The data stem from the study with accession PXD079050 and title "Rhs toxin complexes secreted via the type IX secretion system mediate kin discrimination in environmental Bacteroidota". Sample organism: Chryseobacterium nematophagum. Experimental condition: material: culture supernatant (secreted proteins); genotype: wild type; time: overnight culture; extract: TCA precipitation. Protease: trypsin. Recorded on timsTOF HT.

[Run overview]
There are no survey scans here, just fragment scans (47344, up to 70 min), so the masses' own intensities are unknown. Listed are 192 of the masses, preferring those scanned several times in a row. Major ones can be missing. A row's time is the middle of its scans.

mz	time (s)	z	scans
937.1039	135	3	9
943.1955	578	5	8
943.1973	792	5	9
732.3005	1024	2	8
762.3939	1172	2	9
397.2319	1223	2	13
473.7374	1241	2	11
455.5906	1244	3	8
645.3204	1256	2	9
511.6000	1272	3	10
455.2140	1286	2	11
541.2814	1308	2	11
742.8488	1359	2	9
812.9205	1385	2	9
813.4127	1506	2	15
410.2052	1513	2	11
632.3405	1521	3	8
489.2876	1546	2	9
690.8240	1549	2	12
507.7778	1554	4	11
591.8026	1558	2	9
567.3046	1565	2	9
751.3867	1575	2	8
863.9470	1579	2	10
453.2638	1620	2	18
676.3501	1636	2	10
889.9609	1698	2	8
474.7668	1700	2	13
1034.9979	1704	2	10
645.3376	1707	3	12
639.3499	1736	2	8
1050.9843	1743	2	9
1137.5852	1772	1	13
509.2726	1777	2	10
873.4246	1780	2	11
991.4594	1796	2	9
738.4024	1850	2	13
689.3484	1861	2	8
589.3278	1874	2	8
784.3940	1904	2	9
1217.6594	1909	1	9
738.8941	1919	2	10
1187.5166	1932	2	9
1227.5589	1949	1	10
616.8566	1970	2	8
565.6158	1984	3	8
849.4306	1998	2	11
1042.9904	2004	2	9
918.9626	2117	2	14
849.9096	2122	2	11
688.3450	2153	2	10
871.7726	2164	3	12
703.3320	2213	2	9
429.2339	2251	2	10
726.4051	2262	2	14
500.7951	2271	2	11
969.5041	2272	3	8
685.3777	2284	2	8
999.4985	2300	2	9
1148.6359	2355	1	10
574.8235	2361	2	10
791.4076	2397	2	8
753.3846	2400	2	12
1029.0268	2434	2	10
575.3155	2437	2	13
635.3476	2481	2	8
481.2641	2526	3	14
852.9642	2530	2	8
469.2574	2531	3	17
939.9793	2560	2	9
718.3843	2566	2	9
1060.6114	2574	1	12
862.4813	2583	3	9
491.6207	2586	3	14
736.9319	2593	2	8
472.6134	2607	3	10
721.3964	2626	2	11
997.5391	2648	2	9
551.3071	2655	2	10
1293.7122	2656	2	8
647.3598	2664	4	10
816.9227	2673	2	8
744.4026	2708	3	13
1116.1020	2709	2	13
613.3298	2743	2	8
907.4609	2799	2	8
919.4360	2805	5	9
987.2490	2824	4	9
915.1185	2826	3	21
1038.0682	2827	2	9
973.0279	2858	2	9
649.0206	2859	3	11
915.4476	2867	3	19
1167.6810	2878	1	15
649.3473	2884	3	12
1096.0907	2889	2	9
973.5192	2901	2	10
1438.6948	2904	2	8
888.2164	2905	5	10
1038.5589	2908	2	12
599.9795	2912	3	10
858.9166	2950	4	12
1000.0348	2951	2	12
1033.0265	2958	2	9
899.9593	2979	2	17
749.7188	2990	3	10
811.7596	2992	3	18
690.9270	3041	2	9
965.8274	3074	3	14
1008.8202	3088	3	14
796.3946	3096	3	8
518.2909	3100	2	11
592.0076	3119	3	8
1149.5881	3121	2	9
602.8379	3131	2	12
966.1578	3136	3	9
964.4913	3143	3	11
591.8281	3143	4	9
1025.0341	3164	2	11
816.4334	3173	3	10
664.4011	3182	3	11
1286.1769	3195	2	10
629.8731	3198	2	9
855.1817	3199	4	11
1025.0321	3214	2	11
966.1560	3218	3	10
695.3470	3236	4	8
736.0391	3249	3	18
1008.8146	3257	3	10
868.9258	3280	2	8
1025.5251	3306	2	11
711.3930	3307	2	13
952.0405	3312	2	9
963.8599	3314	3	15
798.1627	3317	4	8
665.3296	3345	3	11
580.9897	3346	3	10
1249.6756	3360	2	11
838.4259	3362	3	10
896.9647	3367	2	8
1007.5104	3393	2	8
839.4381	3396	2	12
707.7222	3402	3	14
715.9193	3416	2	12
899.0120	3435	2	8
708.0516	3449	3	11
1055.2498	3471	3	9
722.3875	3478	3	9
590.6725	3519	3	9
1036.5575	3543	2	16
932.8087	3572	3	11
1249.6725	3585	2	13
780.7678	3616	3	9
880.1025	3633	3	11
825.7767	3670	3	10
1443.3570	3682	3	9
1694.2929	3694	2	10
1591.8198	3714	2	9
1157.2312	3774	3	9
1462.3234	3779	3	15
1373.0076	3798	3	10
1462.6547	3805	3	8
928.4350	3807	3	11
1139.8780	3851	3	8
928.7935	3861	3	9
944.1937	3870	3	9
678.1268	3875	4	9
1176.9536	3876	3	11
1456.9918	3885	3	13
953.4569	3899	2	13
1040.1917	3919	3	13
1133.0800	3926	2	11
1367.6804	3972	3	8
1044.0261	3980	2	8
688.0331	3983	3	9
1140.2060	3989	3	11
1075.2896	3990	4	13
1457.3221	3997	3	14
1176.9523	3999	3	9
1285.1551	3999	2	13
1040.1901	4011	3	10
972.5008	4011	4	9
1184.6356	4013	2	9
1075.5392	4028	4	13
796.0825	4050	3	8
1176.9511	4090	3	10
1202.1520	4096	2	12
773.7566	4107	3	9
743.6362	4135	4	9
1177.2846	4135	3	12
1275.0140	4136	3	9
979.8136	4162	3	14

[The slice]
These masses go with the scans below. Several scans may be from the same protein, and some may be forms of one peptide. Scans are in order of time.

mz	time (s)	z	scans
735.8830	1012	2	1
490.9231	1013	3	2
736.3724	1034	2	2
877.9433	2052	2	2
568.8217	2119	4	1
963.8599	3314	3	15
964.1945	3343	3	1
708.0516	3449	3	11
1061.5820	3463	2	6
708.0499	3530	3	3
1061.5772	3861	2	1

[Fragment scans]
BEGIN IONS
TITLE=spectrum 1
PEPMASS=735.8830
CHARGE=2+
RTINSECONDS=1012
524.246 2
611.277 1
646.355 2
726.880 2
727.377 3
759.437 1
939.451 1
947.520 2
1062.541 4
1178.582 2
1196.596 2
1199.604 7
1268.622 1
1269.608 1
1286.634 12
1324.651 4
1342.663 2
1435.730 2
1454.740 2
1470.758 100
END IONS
Identified fragments: 646.355 [y5], 759.437 [y6 +L], 947.520 [y8 +ST], 1062.541 [y9 +D], 1199.604 [y10 +H], 1286.634 [y11 +S], 524.246 [b5], 611.277 [b6 +S], 939.451 [b9 +TLN], 1196.596 [b11 +KE], 1324.651 [b12 +Q], 1268.622 [y11-H2O], 1269.608 [y11-NH3], 1178.582 [b11-H2O], 726.880 [precursor-H2O^2], 727.377 [precursor-NH3^2], 1470.758 [precursor]
Ranked matches:
- ALSHDSTLNKEQK	0.99
Source protein: MotA/TolQ/ExbB proton channel family protein (D1632_17615, A0A3M7L9H4)

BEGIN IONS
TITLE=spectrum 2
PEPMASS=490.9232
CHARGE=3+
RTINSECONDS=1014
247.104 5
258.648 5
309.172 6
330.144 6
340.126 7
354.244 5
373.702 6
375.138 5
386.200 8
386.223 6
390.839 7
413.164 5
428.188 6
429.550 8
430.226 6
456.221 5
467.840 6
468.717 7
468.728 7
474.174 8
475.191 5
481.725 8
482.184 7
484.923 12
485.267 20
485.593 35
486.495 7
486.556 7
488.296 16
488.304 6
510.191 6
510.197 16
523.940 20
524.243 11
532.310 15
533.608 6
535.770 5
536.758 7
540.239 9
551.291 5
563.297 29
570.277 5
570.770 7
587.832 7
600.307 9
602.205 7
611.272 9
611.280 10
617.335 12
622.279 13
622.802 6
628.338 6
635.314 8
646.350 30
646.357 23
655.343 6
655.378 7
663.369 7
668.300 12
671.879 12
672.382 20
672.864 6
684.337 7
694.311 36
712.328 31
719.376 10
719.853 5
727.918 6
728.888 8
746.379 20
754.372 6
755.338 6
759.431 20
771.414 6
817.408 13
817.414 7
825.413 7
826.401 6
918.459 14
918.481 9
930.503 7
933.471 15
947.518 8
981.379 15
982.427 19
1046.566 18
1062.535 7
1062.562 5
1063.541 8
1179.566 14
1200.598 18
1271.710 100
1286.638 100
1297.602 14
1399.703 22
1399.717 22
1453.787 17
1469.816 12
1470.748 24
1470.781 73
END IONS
The same neutral mass as scan 1, at another charge and at about the same time. The peaks in common include scan 1's b5, b6, y5, y6, y8, y9 and y11.
Identified fragments: 532.310 [y4], 646.350 [y5 +N], 759.431 [y6 +L], 947.518 [y8 +ST], 1062.535 [y9 +D], 600.307 [y10^2 +H], 1286.638 [y11 +S], 429.550 [y11^3], 1399.717 [y12 +L], 524.243 [b5], 611.280 [b6 +S], 712.328 [b7 +T], 825.413 [b8 +L], 386.200 [y3-H2O], 628.338 [y5-H2O], 930.503 [y8-NH3], 635.314 [y11-NH3^2], 694.311 [b7-H2O], 1179.566 [b11-NH3], 684.337 [a7], 484.923 [precursor-H2O^3], 1470.748 [precursor], 340.126 [internal SHD], 1063.541 [y9 isotope]
Ranked matches:
- ALSHDSTLNKEQK	0.99
Source protein: MotA/TolQ/ExbB proton channel family protein (D1632_17615, A0A3M7L9H4)

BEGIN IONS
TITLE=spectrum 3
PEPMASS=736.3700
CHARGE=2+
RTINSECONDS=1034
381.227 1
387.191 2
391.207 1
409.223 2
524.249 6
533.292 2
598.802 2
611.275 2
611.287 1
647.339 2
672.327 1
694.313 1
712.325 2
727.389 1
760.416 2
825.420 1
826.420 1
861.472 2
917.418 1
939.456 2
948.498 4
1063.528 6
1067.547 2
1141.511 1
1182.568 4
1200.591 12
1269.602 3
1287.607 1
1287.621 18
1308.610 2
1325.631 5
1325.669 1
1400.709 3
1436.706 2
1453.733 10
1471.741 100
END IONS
Relative to scan 1, the neutral mass is about 0.97 Da heavier. The peaks in common include that scan's b5, b6 and b9. Shifted by that mass: scan 1's b12 to 1325.631, y5 to 647.339, y6 to 760.416, y8 to 948.498, y9 to 1063.528.
Identified fragments: 533.292 [y4], 647.339 [y5 +N], 760.416 [y6 +L], 861.472 [y7 +T], 948.498 [y8 +S], 1063.528 [y9 +D], 1200.591 [y10 +H], 1287.621 [y11 +S], 1400.709 [y12 +L], 409.223 [b4], 524.249 [b5 +D], 611.275 [b6 +S], 712.325 [b7 +T], 825.420 [b8 +L], 939.456 [b9 +N], 1067.547 [b10 +K], 598.802 [b11^2 +E], 1325.631 [b12 +Q[Deamidated]], 387.191 [y3-H2O], 1182.568 [y10-H2O], 1269.602 [y11-H2O], 391.207 [b4-H2O], 694.313 [b7-H2O], 1308.610 [b12-NH3], 381.227 [a4], 1471.741 [precursor], 826.420 [b8 isotope]
Ranked matches:
- ALSHDSTLNKEQ[Deamidated]K	0.99
Source protein: MotA/TolQ/ExbB proton channel family protein (D1632_17615, A0A3M7L9H4)

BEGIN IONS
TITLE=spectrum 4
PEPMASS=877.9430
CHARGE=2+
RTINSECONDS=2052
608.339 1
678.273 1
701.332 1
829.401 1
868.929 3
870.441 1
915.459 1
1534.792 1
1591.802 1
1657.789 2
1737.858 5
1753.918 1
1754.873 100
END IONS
Identified fragments: 608.339 [y5], 1534.792 [y14], 1591.802 [y15 +G], 678.273 [b7], 868.929 [precursor-H2O^2], 1754.873 [precursor]
Ranked matches:
- YGGGDLDKNLNFVNTK	0.90
Source protein: Uncharacterized protein (D1632_05035, A0A3M7LFH3)

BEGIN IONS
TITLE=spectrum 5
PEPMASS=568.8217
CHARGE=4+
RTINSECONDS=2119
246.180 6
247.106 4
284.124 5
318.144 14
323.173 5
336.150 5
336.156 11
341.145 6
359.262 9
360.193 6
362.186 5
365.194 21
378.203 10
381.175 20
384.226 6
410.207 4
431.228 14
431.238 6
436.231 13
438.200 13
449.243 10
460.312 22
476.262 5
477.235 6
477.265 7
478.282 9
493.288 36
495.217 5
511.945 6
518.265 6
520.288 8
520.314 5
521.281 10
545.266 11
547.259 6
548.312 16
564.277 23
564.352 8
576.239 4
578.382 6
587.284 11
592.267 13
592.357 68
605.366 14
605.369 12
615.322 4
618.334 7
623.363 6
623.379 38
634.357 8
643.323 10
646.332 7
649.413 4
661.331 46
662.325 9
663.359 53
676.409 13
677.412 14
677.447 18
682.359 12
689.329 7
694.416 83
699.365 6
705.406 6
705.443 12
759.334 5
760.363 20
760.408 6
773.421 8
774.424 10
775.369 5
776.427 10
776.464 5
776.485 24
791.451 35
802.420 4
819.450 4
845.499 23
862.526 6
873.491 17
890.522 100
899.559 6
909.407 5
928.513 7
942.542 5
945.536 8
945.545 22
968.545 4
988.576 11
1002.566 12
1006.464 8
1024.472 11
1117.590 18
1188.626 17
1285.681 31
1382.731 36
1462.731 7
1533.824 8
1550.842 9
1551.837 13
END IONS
Identified fragments: no ion series assigned
Ranked matches: none found

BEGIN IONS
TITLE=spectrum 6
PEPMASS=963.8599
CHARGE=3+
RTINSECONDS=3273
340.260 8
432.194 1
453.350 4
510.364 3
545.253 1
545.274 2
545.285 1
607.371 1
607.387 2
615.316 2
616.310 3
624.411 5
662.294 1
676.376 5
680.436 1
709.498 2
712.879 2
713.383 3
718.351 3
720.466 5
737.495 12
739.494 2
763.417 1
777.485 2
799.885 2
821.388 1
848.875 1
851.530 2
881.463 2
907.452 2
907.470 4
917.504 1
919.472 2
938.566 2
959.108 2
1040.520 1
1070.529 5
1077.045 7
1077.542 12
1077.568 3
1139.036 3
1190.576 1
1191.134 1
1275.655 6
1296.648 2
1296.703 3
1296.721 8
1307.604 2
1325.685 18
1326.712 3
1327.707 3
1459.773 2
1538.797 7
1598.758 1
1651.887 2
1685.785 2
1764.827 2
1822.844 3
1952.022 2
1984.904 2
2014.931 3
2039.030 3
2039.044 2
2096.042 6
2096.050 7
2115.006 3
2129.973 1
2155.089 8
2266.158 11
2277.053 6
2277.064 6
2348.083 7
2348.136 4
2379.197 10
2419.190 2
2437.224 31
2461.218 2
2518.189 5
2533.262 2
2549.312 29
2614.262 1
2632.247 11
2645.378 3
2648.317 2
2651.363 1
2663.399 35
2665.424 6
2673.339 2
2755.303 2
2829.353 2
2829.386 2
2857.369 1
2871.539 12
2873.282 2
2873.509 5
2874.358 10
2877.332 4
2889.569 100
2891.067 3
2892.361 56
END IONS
Identified fragments: 1325.685 [y13], 712.879 [y14^2 +V], 1538.797 [y15 +N], 1651.887 [y16 +I], 919.472 [y17^2 +W], 1952.022 [y18 +N], 2039.030 [y19 +S], 2096.050 [y20 +G], 1077.045 [y21^2 +G], 2266.158 [y22 +L], 2437.224 [y24 +GN], 1275.655 [y25^2 +L], 2663.399 [y26 +I], 340.260 [b3 +III], 453.350 [b4 +L], 510.364 [b5 +G], 624.411 [b6 +N], 737.495 [b7 +L], 851.530 [b9 +GG], 938.566 [b10 +S], 2419.190 [y24-H2O], 2533.262 [y25-NH3], 2645.378 [y26-H2O], 607.387 [b6-NH3], 720.466 [b7-NH3], 777.485 [b8-NH3], 709.498 [a7], 2889.569 [precursor], 713.383 [y14^2 isotope], 1077.542 [y21^2 isotope]
Ranked matches:
- IIILGNLGGSNWINVPNN[Deamidated]GRVEVGPTGK	0.70
- IIILGNLGGSNWINVPN[Deamidated]NGRVEVGPTGK	0.20
Same sequence; the site is what is uncertain.
Source protein: Uncharacterized protein (D1632_05035, A0A3M7LFH3)

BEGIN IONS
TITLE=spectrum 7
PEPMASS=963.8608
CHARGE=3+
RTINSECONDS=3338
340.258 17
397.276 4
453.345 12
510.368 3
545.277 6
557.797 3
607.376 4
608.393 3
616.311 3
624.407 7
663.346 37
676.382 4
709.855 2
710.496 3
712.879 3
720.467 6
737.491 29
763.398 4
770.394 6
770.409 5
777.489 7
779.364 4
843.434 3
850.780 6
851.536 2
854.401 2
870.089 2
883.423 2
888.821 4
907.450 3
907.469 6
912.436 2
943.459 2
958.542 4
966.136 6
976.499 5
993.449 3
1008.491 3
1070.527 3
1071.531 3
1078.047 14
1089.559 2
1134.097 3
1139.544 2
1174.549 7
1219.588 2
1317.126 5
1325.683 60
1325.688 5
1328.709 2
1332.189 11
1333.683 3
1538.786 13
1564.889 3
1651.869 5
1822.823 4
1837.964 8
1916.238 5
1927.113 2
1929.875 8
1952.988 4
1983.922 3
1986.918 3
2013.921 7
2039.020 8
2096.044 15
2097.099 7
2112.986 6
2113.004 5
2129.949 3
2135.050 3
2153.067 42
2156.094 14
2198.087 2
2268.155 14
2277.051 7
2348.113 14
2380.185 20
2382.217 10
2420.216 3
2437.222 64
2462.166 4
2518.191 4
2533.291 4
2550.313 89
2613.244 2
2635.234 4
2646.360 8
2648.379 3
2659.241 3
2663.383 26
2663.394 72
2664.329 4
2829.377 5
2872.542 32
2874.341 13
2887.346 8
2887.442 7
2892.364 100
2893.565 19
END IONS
Identified fragments: 557.797 [y11^2], 1325.683 [y13 +PN], 663.346 [y13^2], 712.879 [y14^2 +V], 1538.786 [y15 +N], 1651.869 [y16 +I], 1837.964 [y17 +W], 976.499 [y18^2 +N], 2039.020 [y19 +S], 2096.044 [y20 +G], 2153.067 [y21 +G], 2380.185 [y23 +NL], 2437.222 [y24 +G], 2550.313 [y25 +L], 2663.394 [y26 +I], 1332.189 [y26^2], 340.258 [b3 +III], 453.345 [b4 +L], 510.368 [b5 +G], 624.407 [b6 +N], 737.491 [b7 +L], 851.536 [b9 +GG], 1564.889 [b15], 2135.050 [y21-H2O], 2420.216 [y24-NH3], 2533.291 [y25-NH3], 2646.360 [y26-NH3], 607.376 [b6-NH3], 720.467 [b7-NH3], 777.489 [b8-NH3]
Ranked matches:
- IIILGNLGGSNWINVPNN[Deamidated]GRVEVGPTGK	0.55
- other	0.45
Source protein: Uncharacterized protein (D1632_05035, A0A3M7LFH3), if the peptide is right

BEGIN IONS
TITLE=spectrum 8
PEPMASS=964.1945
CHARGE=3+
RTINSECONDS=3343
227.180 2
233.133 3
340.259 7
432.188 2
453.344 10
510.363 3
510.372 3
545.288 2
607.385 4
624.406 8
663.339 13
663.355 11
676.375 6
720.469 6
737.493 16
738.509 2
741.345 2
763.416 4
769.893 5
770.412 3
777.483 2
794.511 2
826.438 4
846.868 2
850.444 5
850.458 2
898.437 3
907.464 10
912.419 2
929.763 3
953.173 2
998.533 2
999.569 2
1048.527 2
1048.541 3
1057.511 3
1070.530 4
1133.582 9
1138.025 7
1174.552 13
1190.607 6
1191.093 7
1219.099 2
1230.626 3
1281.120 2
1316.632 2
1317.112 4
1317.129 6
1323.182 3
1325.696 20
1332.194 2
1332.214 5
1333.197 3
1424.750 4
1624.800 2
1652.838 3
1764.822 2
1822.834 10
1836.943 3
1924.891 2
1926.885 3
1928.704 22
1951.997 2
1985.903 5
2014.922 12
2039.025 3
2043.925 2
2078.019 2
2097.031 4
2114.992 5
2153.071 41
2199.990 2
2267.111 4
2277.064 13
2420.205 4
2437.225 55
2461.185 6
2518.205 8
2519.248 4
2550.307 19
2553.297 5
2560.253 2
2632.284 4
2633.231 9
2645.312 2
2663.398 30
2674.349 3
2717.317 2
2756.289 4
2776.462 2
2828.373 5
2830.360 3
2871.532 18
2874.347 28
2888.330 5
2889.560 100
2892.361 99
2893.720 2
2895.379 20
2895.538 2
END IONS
Identified fragments: 999.569 [y10], 1325.696 [y13 +PN[Deamidated]N], 663.339 [y13^2], 1424.750 [y14 +V], 769.893 [y15^2 +N], 826.438 [y16^2 +I], 1951.997 [y18 +NW], 2039.025 [y19 +S], 1048.527 [y20^2 +G], 2153.071 [y21 +G], 1133.582 [y22^2 +L], 1190.607 [y23^2 +N], 2437.225 [y24 +G], 1219.099 [y24^2], 2550.307 [y25 +L], 2663.398 [y26 +I], 1332.194 [y26^2], 2776.462 [y27 +I], 227.180 [b2 +II], 340.259 [b3 +I], 453.344 [b4 +L], 510.363 [b5 +G], 624.406 [b6 +N], 737.493 [b7 +L], 794.511 [b8 +G], 2078.019 [y20-H2O], 2420.205 [y24-NH3], 1323.182 [y26-H2O^2], 607.385 [b6-NH3], 720.469 [b7-NH3], 777.483 [b8-NH3], 2889.560 [precursor]
Ranked matches:
- IIILGNLGGSNWINVPN[Deamidated]NGRVEVGPTGK isolated at M+1	0.90
Source protein: Uncharacterized protein (D1632_05035, A0A3M7LFH3)

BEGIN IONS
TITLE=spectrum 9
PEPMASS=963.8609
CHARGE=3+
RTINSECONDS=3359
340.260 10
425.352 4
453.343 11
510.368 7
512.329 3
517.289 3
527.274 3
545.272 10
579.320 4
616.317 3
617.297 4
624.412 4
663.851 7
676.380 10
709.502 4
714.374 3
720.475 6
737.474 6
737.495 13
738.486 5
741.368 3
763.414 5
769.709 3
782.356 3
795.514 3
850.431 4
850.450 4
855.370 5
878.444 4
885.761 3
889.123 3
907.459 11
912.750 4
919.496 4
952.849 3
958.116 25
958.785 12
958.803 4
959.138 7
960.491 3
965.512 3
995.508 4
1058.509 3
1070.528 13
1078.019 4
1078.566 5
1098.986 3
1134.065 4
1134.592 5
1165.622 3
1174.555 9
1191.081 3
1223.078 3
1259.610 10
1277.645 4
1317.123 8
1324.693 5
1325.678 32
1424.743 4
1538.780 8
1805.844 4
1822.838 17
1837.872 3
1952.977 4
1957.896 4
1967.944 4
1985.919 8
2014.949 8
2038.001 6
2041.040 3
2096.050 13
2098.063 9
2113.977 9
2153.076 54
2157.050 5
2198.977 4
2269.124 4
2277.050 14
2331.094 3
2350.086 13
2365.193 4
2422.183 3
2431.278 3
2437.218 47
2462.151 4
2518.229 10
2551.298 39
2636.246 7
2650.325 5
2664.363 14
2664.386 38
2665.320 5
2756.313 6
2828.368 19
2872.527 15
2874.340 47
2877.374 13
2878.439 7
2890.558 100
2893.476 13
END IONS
Identified fragments: 1325.678 [y13], 1424.743 [y14 +V], 1538.780 [y15 +N], 919.496 [y17^2 +WI], 2096.050 [y20 +GSN], 2153.076 [y21 +G], 2437.218 [y24 +GNL], 340.260 [b3 +III], 453.343 [b4 +L], 510.368 [b5 +G], 624.412 [b6 +N], 737.495 [b7 +L], 2431.278 [b23], 720.475 [b7-NH3], 425.352 [a4], 709.502 [a7]
Ranked matches:
- IIILGNLGGSNWINVPNN[Deamidated]GRVEVGPTGK	0.40
- IIILGNLGGSNWINVPN[Deamidated]NGRVEVGPTGK	0.15
- other	0.45
Same sequence; the site is what is uncertain.
Source protein: Uncharacterized protein (D1632_05035, A0A3M7LFH3), if the peptide is right

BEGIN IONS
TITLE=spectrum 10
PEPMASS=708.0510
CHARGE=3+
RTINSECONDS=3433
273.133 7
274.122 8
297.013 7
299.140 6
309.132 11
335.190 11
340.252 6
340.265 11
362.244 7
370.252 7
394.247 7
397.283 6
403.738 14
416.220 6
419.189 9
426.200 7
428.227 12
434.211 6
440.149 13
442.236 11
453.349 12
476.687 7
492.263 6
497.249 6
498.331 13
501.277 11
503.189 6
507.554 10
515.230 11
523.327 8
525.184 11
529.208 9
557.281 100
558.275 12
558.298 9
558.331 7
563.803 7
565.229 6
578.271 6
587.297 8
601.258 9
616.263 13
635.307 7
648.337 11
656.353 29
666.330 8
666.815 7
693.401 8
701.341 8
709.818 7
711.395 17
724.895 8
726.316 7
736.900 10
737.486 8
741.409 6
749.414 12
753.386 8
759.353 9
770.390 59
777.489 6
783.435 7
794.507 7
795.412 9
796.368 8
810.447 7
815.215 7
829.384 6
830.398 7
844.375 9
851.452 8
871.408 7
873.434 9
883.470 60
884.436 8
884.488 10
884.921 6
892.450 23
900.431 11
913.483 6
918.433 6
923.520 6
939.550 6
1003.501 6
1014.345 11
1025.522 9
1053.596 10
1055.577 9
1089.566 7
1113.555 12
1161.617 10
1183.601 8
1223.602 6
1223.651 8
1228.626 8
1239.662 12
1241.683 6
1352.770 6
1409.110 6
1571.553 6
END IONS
Identified fragments: 557.281 [y5], 656.353 [y6 +V], 770.390 [y7 +N], 883.470 [y8 +I], 442.236 [y8^2], 1183.601 [y10 +NW], 340.265 [b3 +III], 453.349 [b4 +L], 939.550 [b10], 1053.596 [b11 +N], 1239.662 [b12 +W], 1352.770 [b13 +I], 777.489 [b8-H2O], 397.283 [internal IILG]
Ranked matches:
- IIILGN[Deamidated]LGGSNWINVPNNGR	0.55
- IIILGNLGGSN[Deamidated]WINVPNNGR	0.15
- other	0.30
Same sequence; the site is what is uncertain.
Source protein: Uncharacterized protein (D1632_05035, A0A3M7LFH3), if the peptide is right

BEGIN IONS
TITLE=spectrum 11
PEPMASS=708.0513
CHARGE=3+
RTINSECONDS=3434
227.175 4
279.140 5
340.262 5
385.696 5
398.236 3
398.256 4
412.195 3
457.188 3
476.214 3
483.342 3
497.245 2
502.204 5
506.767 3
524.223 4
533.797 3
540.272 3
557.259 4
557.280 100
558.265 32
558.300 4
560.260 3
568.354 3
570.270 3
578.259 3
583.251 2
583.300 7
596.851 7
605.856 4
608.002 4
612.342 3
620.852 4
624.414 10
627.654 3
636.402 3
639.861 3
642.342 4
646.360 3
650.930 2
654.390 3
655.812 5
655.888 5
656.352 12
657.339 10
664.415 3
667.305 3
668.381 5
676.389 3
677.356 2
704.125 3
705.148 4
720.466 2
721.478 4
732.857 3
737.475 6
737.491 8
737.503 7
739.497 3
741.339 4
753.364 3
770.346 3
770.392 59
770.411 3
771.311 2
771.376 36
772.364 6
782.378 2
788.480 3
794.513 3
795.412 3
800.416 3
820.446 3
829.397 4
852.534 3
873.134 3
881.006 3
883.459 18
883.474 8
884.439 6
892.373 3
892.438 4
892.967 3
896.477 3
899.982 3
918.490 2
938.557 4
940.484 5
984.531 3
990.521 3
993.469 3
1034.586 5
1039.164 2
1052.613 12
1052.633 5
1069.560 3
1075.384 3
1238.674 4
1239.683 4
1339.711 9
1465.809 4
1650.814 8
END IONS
Identified fragments: 557.280 [y5], 279.140 [y5^2], 656.352 [y6 +V], 770.392 [y7 +N], 385.696 [y7^2], 883.474 [y8 +I], 1069.560 [y9 +W], 227.175 [b2 +II], 340.262 [b3 +I], 624.414 [b6 +LGN], 737.491 [b7 +L], 794.513 [b8 +G], 938.557 [b10 +GS], 1239.683 [b12 +N[Deamidated]W], 753.364 [y7-NH3], 655.812 [y12-H2O^2], 720.466 [b7-NH3]
Ranked matches:
- IIILGNLGGSN[Deamidated]WINVPNNGR	0.60
- IIILGNLGGSNWINVPNNGR isolated at M+1	0.30
- other	0.10
Source protein: Uncharacterized protein (D1632_05035, A0A3M7LFH3)

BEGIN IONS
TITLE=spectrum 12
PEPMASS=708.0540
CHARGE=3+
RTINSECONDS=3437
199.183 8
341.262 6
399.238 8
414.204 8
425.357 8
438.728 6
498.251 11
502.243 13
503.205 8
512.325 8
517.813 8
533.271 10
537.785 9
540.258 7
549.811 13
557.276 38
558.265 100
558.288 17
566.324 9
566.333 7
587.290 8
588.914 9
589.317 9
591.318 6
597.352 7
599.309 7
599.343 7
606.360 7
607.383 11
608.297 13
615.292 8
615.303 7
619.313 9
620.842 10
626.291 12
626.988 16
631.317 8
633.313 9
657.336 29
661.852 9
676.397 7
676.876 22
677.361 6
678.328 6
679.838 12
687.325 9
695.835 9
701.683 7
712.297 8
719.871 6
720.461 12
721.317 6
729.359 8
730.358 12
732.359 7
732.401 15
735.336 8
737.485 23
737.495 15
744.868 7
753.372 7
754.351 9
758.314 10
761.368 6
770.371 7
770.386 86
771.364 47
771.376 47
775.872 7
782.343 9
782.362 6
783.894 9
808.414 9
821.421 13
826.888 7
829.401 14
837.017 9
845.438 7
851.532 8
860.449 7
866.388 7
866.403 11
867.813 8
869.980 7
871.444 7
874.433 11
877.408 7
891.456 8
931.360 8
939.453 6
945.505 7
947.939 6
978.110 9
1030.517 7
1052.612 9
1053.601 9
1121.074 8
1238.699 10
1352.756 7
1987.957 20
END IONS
Identified fragments: 558.265 [y5], 657.336 [y6 +V], 771.376 [y7 +N], 737.495 [b7], 851.532 [b9 +GG], 1052.612 [b11 +SN], 1238.699 [b12 +W], 754.351 [y7-NH3], 826.888 [y16-NH3^2], 607.383 [b6-NH3], 720.461 [b7-NH3], 199.183 [a2]
Ranked matches:
- IIILGNLGGSNWINVPNN[Deamidated]GR	0.65
- IIILGNLGGSNWINVPN[Deamidated]NGR	0.15
- other	0.20
Same sequence; the site is what is uncertain.
Source protein: Uncharacterized protein (D1632_05035, A0A3M7LFH3)

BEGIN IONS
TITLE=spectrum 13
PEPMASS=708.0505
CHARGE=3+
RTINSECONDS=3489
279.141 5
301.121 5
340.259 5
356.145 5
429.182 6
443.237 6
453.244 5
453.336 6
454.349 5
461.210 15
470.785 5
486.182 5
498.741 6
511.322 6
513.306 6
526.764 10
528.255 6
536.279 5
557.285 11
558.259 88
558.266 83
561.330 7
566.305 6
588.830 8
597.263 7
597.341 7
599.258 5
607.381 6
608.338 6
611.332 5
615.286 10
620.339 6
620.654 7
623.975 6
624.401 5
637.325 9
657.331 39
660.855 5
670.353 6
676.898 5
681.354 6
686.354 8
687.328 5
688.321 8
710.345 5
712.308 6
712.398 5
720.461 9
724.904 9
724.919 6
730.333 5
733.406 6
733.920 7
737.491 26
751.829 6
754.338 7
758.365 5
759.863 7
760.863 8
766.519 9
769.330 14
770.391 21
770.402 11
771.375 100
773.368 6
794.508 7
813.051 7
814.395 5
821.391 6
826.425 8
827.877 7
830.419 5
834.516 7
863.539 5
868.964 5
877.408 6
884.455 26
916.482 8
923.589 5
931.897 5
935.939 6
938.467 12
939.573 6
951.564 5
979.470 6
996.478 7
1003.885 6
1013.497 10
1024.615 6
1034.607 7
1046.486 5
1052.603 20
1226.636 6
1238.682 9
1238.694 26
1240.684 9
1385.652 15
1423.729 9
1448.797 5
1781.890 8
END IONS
Identified fragments: 461.210 [y4], 558.266 [y5 +P], 657.331 [y6 +V], 771.375 [y7 +N], 884.455 [y8 +I], 1385.652 [y13], 670.353 [y19^3], 340.259 [b3 +III], 453.336 [b4 +L], 624.401 [b6 +GN], 737.491 [b7 +L], 794.508 [b8 +G], 1052.603 [b11 +GSN], 1238.694 [b12 +W], 754.338 [y7-NH3], 607.381 [b6-NH3], 720.461 [b7-NH3], 834.516 [b9-NH3], 1034.607 [b11-H2O], 1448.797 [b14-NH3], 766.519 [a8], 1024.615 [a11], 528.255 [internal NWIN]
Ranked matches:
- IIILGNLGGSNWINVPNN[Deamidated]GR	0.75
- IIILGNLGGSNWINVPN[Deamidated]NGR	0.20
Same sequence; the site is what is uncertain.
Source protein: Uncharacterized protein (D1632_05035, A0A3M7LFH3)

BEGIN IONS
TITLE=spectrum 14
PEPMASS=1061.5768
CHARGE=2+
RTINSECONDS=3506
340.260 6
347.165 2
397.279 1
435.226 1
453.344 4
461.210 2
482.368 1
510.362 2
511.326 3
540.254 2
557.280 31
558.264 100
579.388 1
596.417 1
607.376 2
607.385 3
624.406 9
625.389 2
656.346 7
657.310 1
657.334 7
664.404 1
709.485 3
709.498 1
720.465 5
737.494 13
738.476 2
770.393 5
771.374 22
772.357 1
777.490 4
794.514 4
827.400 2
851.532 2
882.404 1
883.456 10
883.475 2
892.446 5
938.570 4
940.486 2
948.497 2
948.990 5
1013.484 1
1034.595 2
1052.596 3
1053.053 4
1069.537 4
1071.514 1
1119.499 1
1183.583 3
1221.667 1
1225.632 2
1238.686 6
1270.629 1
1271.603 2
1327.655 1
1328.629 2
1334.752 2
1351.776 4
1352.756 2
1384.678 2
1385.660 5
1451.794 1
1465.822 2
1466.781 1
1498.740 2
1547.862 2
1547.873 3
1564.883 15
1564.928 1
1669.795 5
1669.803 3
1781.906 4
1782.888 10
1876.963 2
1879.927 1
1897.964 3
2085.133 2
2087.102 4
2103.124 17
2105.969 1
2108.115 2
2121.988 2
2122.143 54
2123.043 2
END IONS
Identified fragments: 347.165 [y3 +N[Deamidated]GR], 461.210 [y4 +N], 558.264 [y5 +P], 657.334 [y6 +V], 771.374 [y7 +N], 1271.603 [y11], 1328.629 [y12 +G], 1385.660 [y13 +G], 1498.740 [y14 +L], 1669.803 [y16 +GN], 1782.888 [y17 +L], 948.497 [y18^2 +I], 340.260 [b3 +III], 453.344 [b4 +L], 510.362 [b5 +G], 624.406 [b6 +N], 737.494 [b7 +L], 794.514 [b8 +G], 851.532 [b9 +G], 938.570 [b10 +S], 1052.596 [b11 +N], 1238.686 [b12 +W], 1351.776 [b13 +I], 1465.822 [b14 +N], 1564.883 [b15 +V], 607.385 [b6-NH3], 720.465 [b7-NH3], 777.490 [b8-NH3], 1034.595 [b11-H2O], 1221.667 [b12-NH3], 1334.752 [b13-NH3], 1547.862 [b15-NH3], 482.368 [a5], 596.417 [a6], 709.498 [a7], 1053.053 [precursor-NH3^2], 2122.143 [precursor], 397.279 [internal IILG], 948.990 [y18^2 isotope]
Ranked matches:
- IIILGNLGGSNWINVPNN[Deamidated]GR	0.90
Source protein: Uncharacterized protein (D1632_05035, A0A3M7LFH3)

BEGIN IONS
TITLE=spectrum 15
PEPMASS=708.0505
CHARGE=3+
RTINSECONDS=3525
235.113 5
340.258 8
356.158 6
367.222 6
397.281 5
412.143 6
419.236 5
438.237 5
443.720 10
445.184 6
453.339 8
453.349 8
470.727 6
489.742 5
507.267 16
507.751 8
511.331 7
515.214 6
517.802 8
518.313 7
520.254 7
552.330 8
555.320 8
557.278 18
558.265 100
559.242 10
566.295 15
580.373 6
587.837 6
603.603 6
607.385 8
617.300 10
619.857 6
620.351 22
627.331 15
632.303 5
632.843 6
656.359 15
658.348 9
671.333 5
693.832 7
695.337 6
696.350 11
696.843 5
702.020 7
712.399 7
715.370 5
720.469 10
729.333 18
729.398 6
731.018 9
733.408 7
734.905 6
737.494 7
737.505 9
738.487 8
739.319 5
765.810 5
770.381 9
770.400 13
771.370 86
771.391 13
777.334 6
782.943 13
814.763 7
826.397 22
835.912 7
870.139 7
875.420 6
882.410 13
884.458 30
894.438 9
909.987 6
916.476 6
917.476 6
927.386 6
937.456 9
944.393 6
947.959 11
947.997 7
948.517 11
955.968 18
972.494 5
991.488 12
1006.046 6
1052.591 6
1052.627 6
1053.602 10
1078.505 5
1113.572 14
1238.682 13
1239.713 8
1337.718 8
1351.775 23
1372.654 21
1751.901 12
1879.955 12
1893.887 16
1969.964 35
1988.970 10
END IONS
The same neutral mass as scan 14, in a different charge state and at about the same time. The peaks in common include scan 14's b3, b4, b7, b12, b13, y5 and y7.
Identified fragments: 558.265 [y5], 771.370 [y7 +NV], 884.458 [y8 +I], 340.258 [b3 +III], 453.339 [b4 +L], 737.494 [b7 +GNL], 1052.627 [b11], 1238.682 [b12 +W], 1351.775 [b13 +I], 826.397 [y16-H2O^2], 607.385 [b6-NH3], 720.469 [b7-NH3], 397.281 [internal IILG], 445.184 [internal GSNW]
Ranked matches:
- IIILGNLGGSNWINVPNN[Deamidated]GR	0.65
- IIILGNLGGSNWINVPN[Deamidated]NGR	0.15
- IIILGNLGGSNWIN[Deamidated]VPNNGR	0.05
- other	0.15
Same sequence; the site is what is uncertain.
Source protein: Uncharacterized protein (D1632_05035, A0A3M7LFH3)

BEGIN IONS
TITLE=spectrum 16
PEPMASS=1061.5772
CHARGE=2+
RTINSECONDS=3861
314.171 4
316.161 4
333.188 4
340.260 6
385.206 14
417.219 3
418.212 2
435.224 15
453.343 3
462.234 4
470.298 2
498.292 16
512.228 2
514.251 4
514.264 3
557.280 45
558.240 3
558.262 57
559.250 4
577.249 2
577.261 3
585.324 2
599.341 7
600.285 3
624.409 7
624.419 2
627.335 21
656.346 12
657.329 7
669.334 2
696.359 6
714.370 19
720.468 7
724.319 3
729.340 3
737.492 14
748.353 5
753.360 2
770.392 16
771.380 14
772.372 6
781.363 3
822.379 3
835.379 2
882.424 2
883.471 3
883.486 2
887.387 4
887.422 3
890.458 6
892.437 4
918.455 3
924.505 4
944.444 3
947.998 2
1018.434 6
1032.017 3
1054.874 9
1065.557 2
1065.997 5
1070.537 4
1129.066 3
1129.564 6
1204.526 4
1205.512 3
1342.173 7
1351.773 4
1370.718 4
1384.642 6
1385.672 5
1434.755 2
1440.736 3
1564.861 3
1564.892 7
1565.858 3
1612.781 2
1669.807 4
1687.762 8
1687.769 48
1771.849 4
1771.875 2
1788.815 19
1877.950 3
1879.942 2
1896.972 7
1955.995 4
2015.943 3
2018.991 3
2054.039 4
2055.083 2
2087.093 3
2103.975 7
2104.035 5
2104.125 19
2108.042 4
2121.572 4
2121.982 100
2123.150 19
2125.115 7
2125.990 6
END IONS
The same precursor as scan 14, but 6 min later. Recurring here: that scan's b6, b7, b13, b15, y5, y6, y7 and y16.
Identified fragments: 558.262 [y5], 657.329 [y6 +V], 771.380 [y7 +N], 1070.537 [y9 +WI], 1612.781 [y15], 1669.807 [y16 +G], 340.260 [b3 +III], 453.343 [b4 +L], 624.409 [b6 +GN], 737.492 [b7 +L], 1351.773 [b13], 1564.892 [b15 +NV], 1877.950 [y18-H2O], 720.468 [b7-NH3]
Ranked matches:
- IIILGNLGGSNWINVPNN[Deamidated]GR	0.50
- IIILGNLGGSNWIN[Deamidated]VPNNGR	0.25
- IIILGNLGGSNWINVPN[Deamidated]NGR	0.10
- other	0.15
Same sequence; the site is what is uncertain.
Source protein: Uncharacterized protein (D1632_05035, A0A3M7LFH3)

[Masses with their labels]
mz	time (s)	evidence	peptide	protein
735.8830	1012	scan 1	ALSHDSTLNKEQK	MotA/TolQ/ExbB proton channel family protein (A0A3M7L9H4)
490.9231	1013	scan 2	ALSHDSTLNKEQK	MotA/TolQ/ExbB proton channel family protein (A0A3M7L9H4)
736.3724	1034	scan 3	ALSHDSTLNKEQ[Deamidated]K	MotA/TolQ/ExbB proton channel family protein (A0A3M7L9H4)
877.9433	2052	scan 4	YGGGDLDKNLNFVNTK	Uncharacterized protein (A0A3M7LFH3)
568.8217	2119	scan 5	not assigned	-
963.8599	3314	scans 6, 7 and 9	IIILGNLGGSNWINVPNN[Deamidated]GRVEVGPTGK (site uncertain)	Uncharacterized protein (A0A3M7LFH3)
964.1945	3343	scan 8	IIILGNLGGSNWINVPN[Deamidated]NGRVEVGPTGK isolated at M+1	Uncharacterized protein (A0A3M7LFH3)
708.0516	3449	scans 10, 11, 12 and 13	IIILGNLGGSNWINVPNN[Deamidated]GR (site uncertain)	Uncharacterized protein (A0A3M7LFH3)
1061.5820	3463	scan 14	IIILGNLGGSNWINVPNN[Deamidated]GR	Uncharacterized protein (A0A3M7LFH3)
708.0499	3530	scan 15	IIILGNLGGSNWINVPNN[Deamidated]GR (site uncertain)	Uncharacterized protein (A0A3M7LFH3)
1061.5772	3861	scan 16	IIILGNLGGSNWINVPNN[Deamidated]GR (site uncertain)	Uncharacterized protein (A0A3M7LFH3)

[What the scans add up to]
- Scans 4, 6, 8, 11, 12, 13, 14, 15 and 16: 3 peptides of Uncharacterized protein (D1632_05035, A0A3M7LFH3). These scans cover residues 100-115 and 183-210 of its 733 residues. Scans 7, 9 and 10 may belong here too.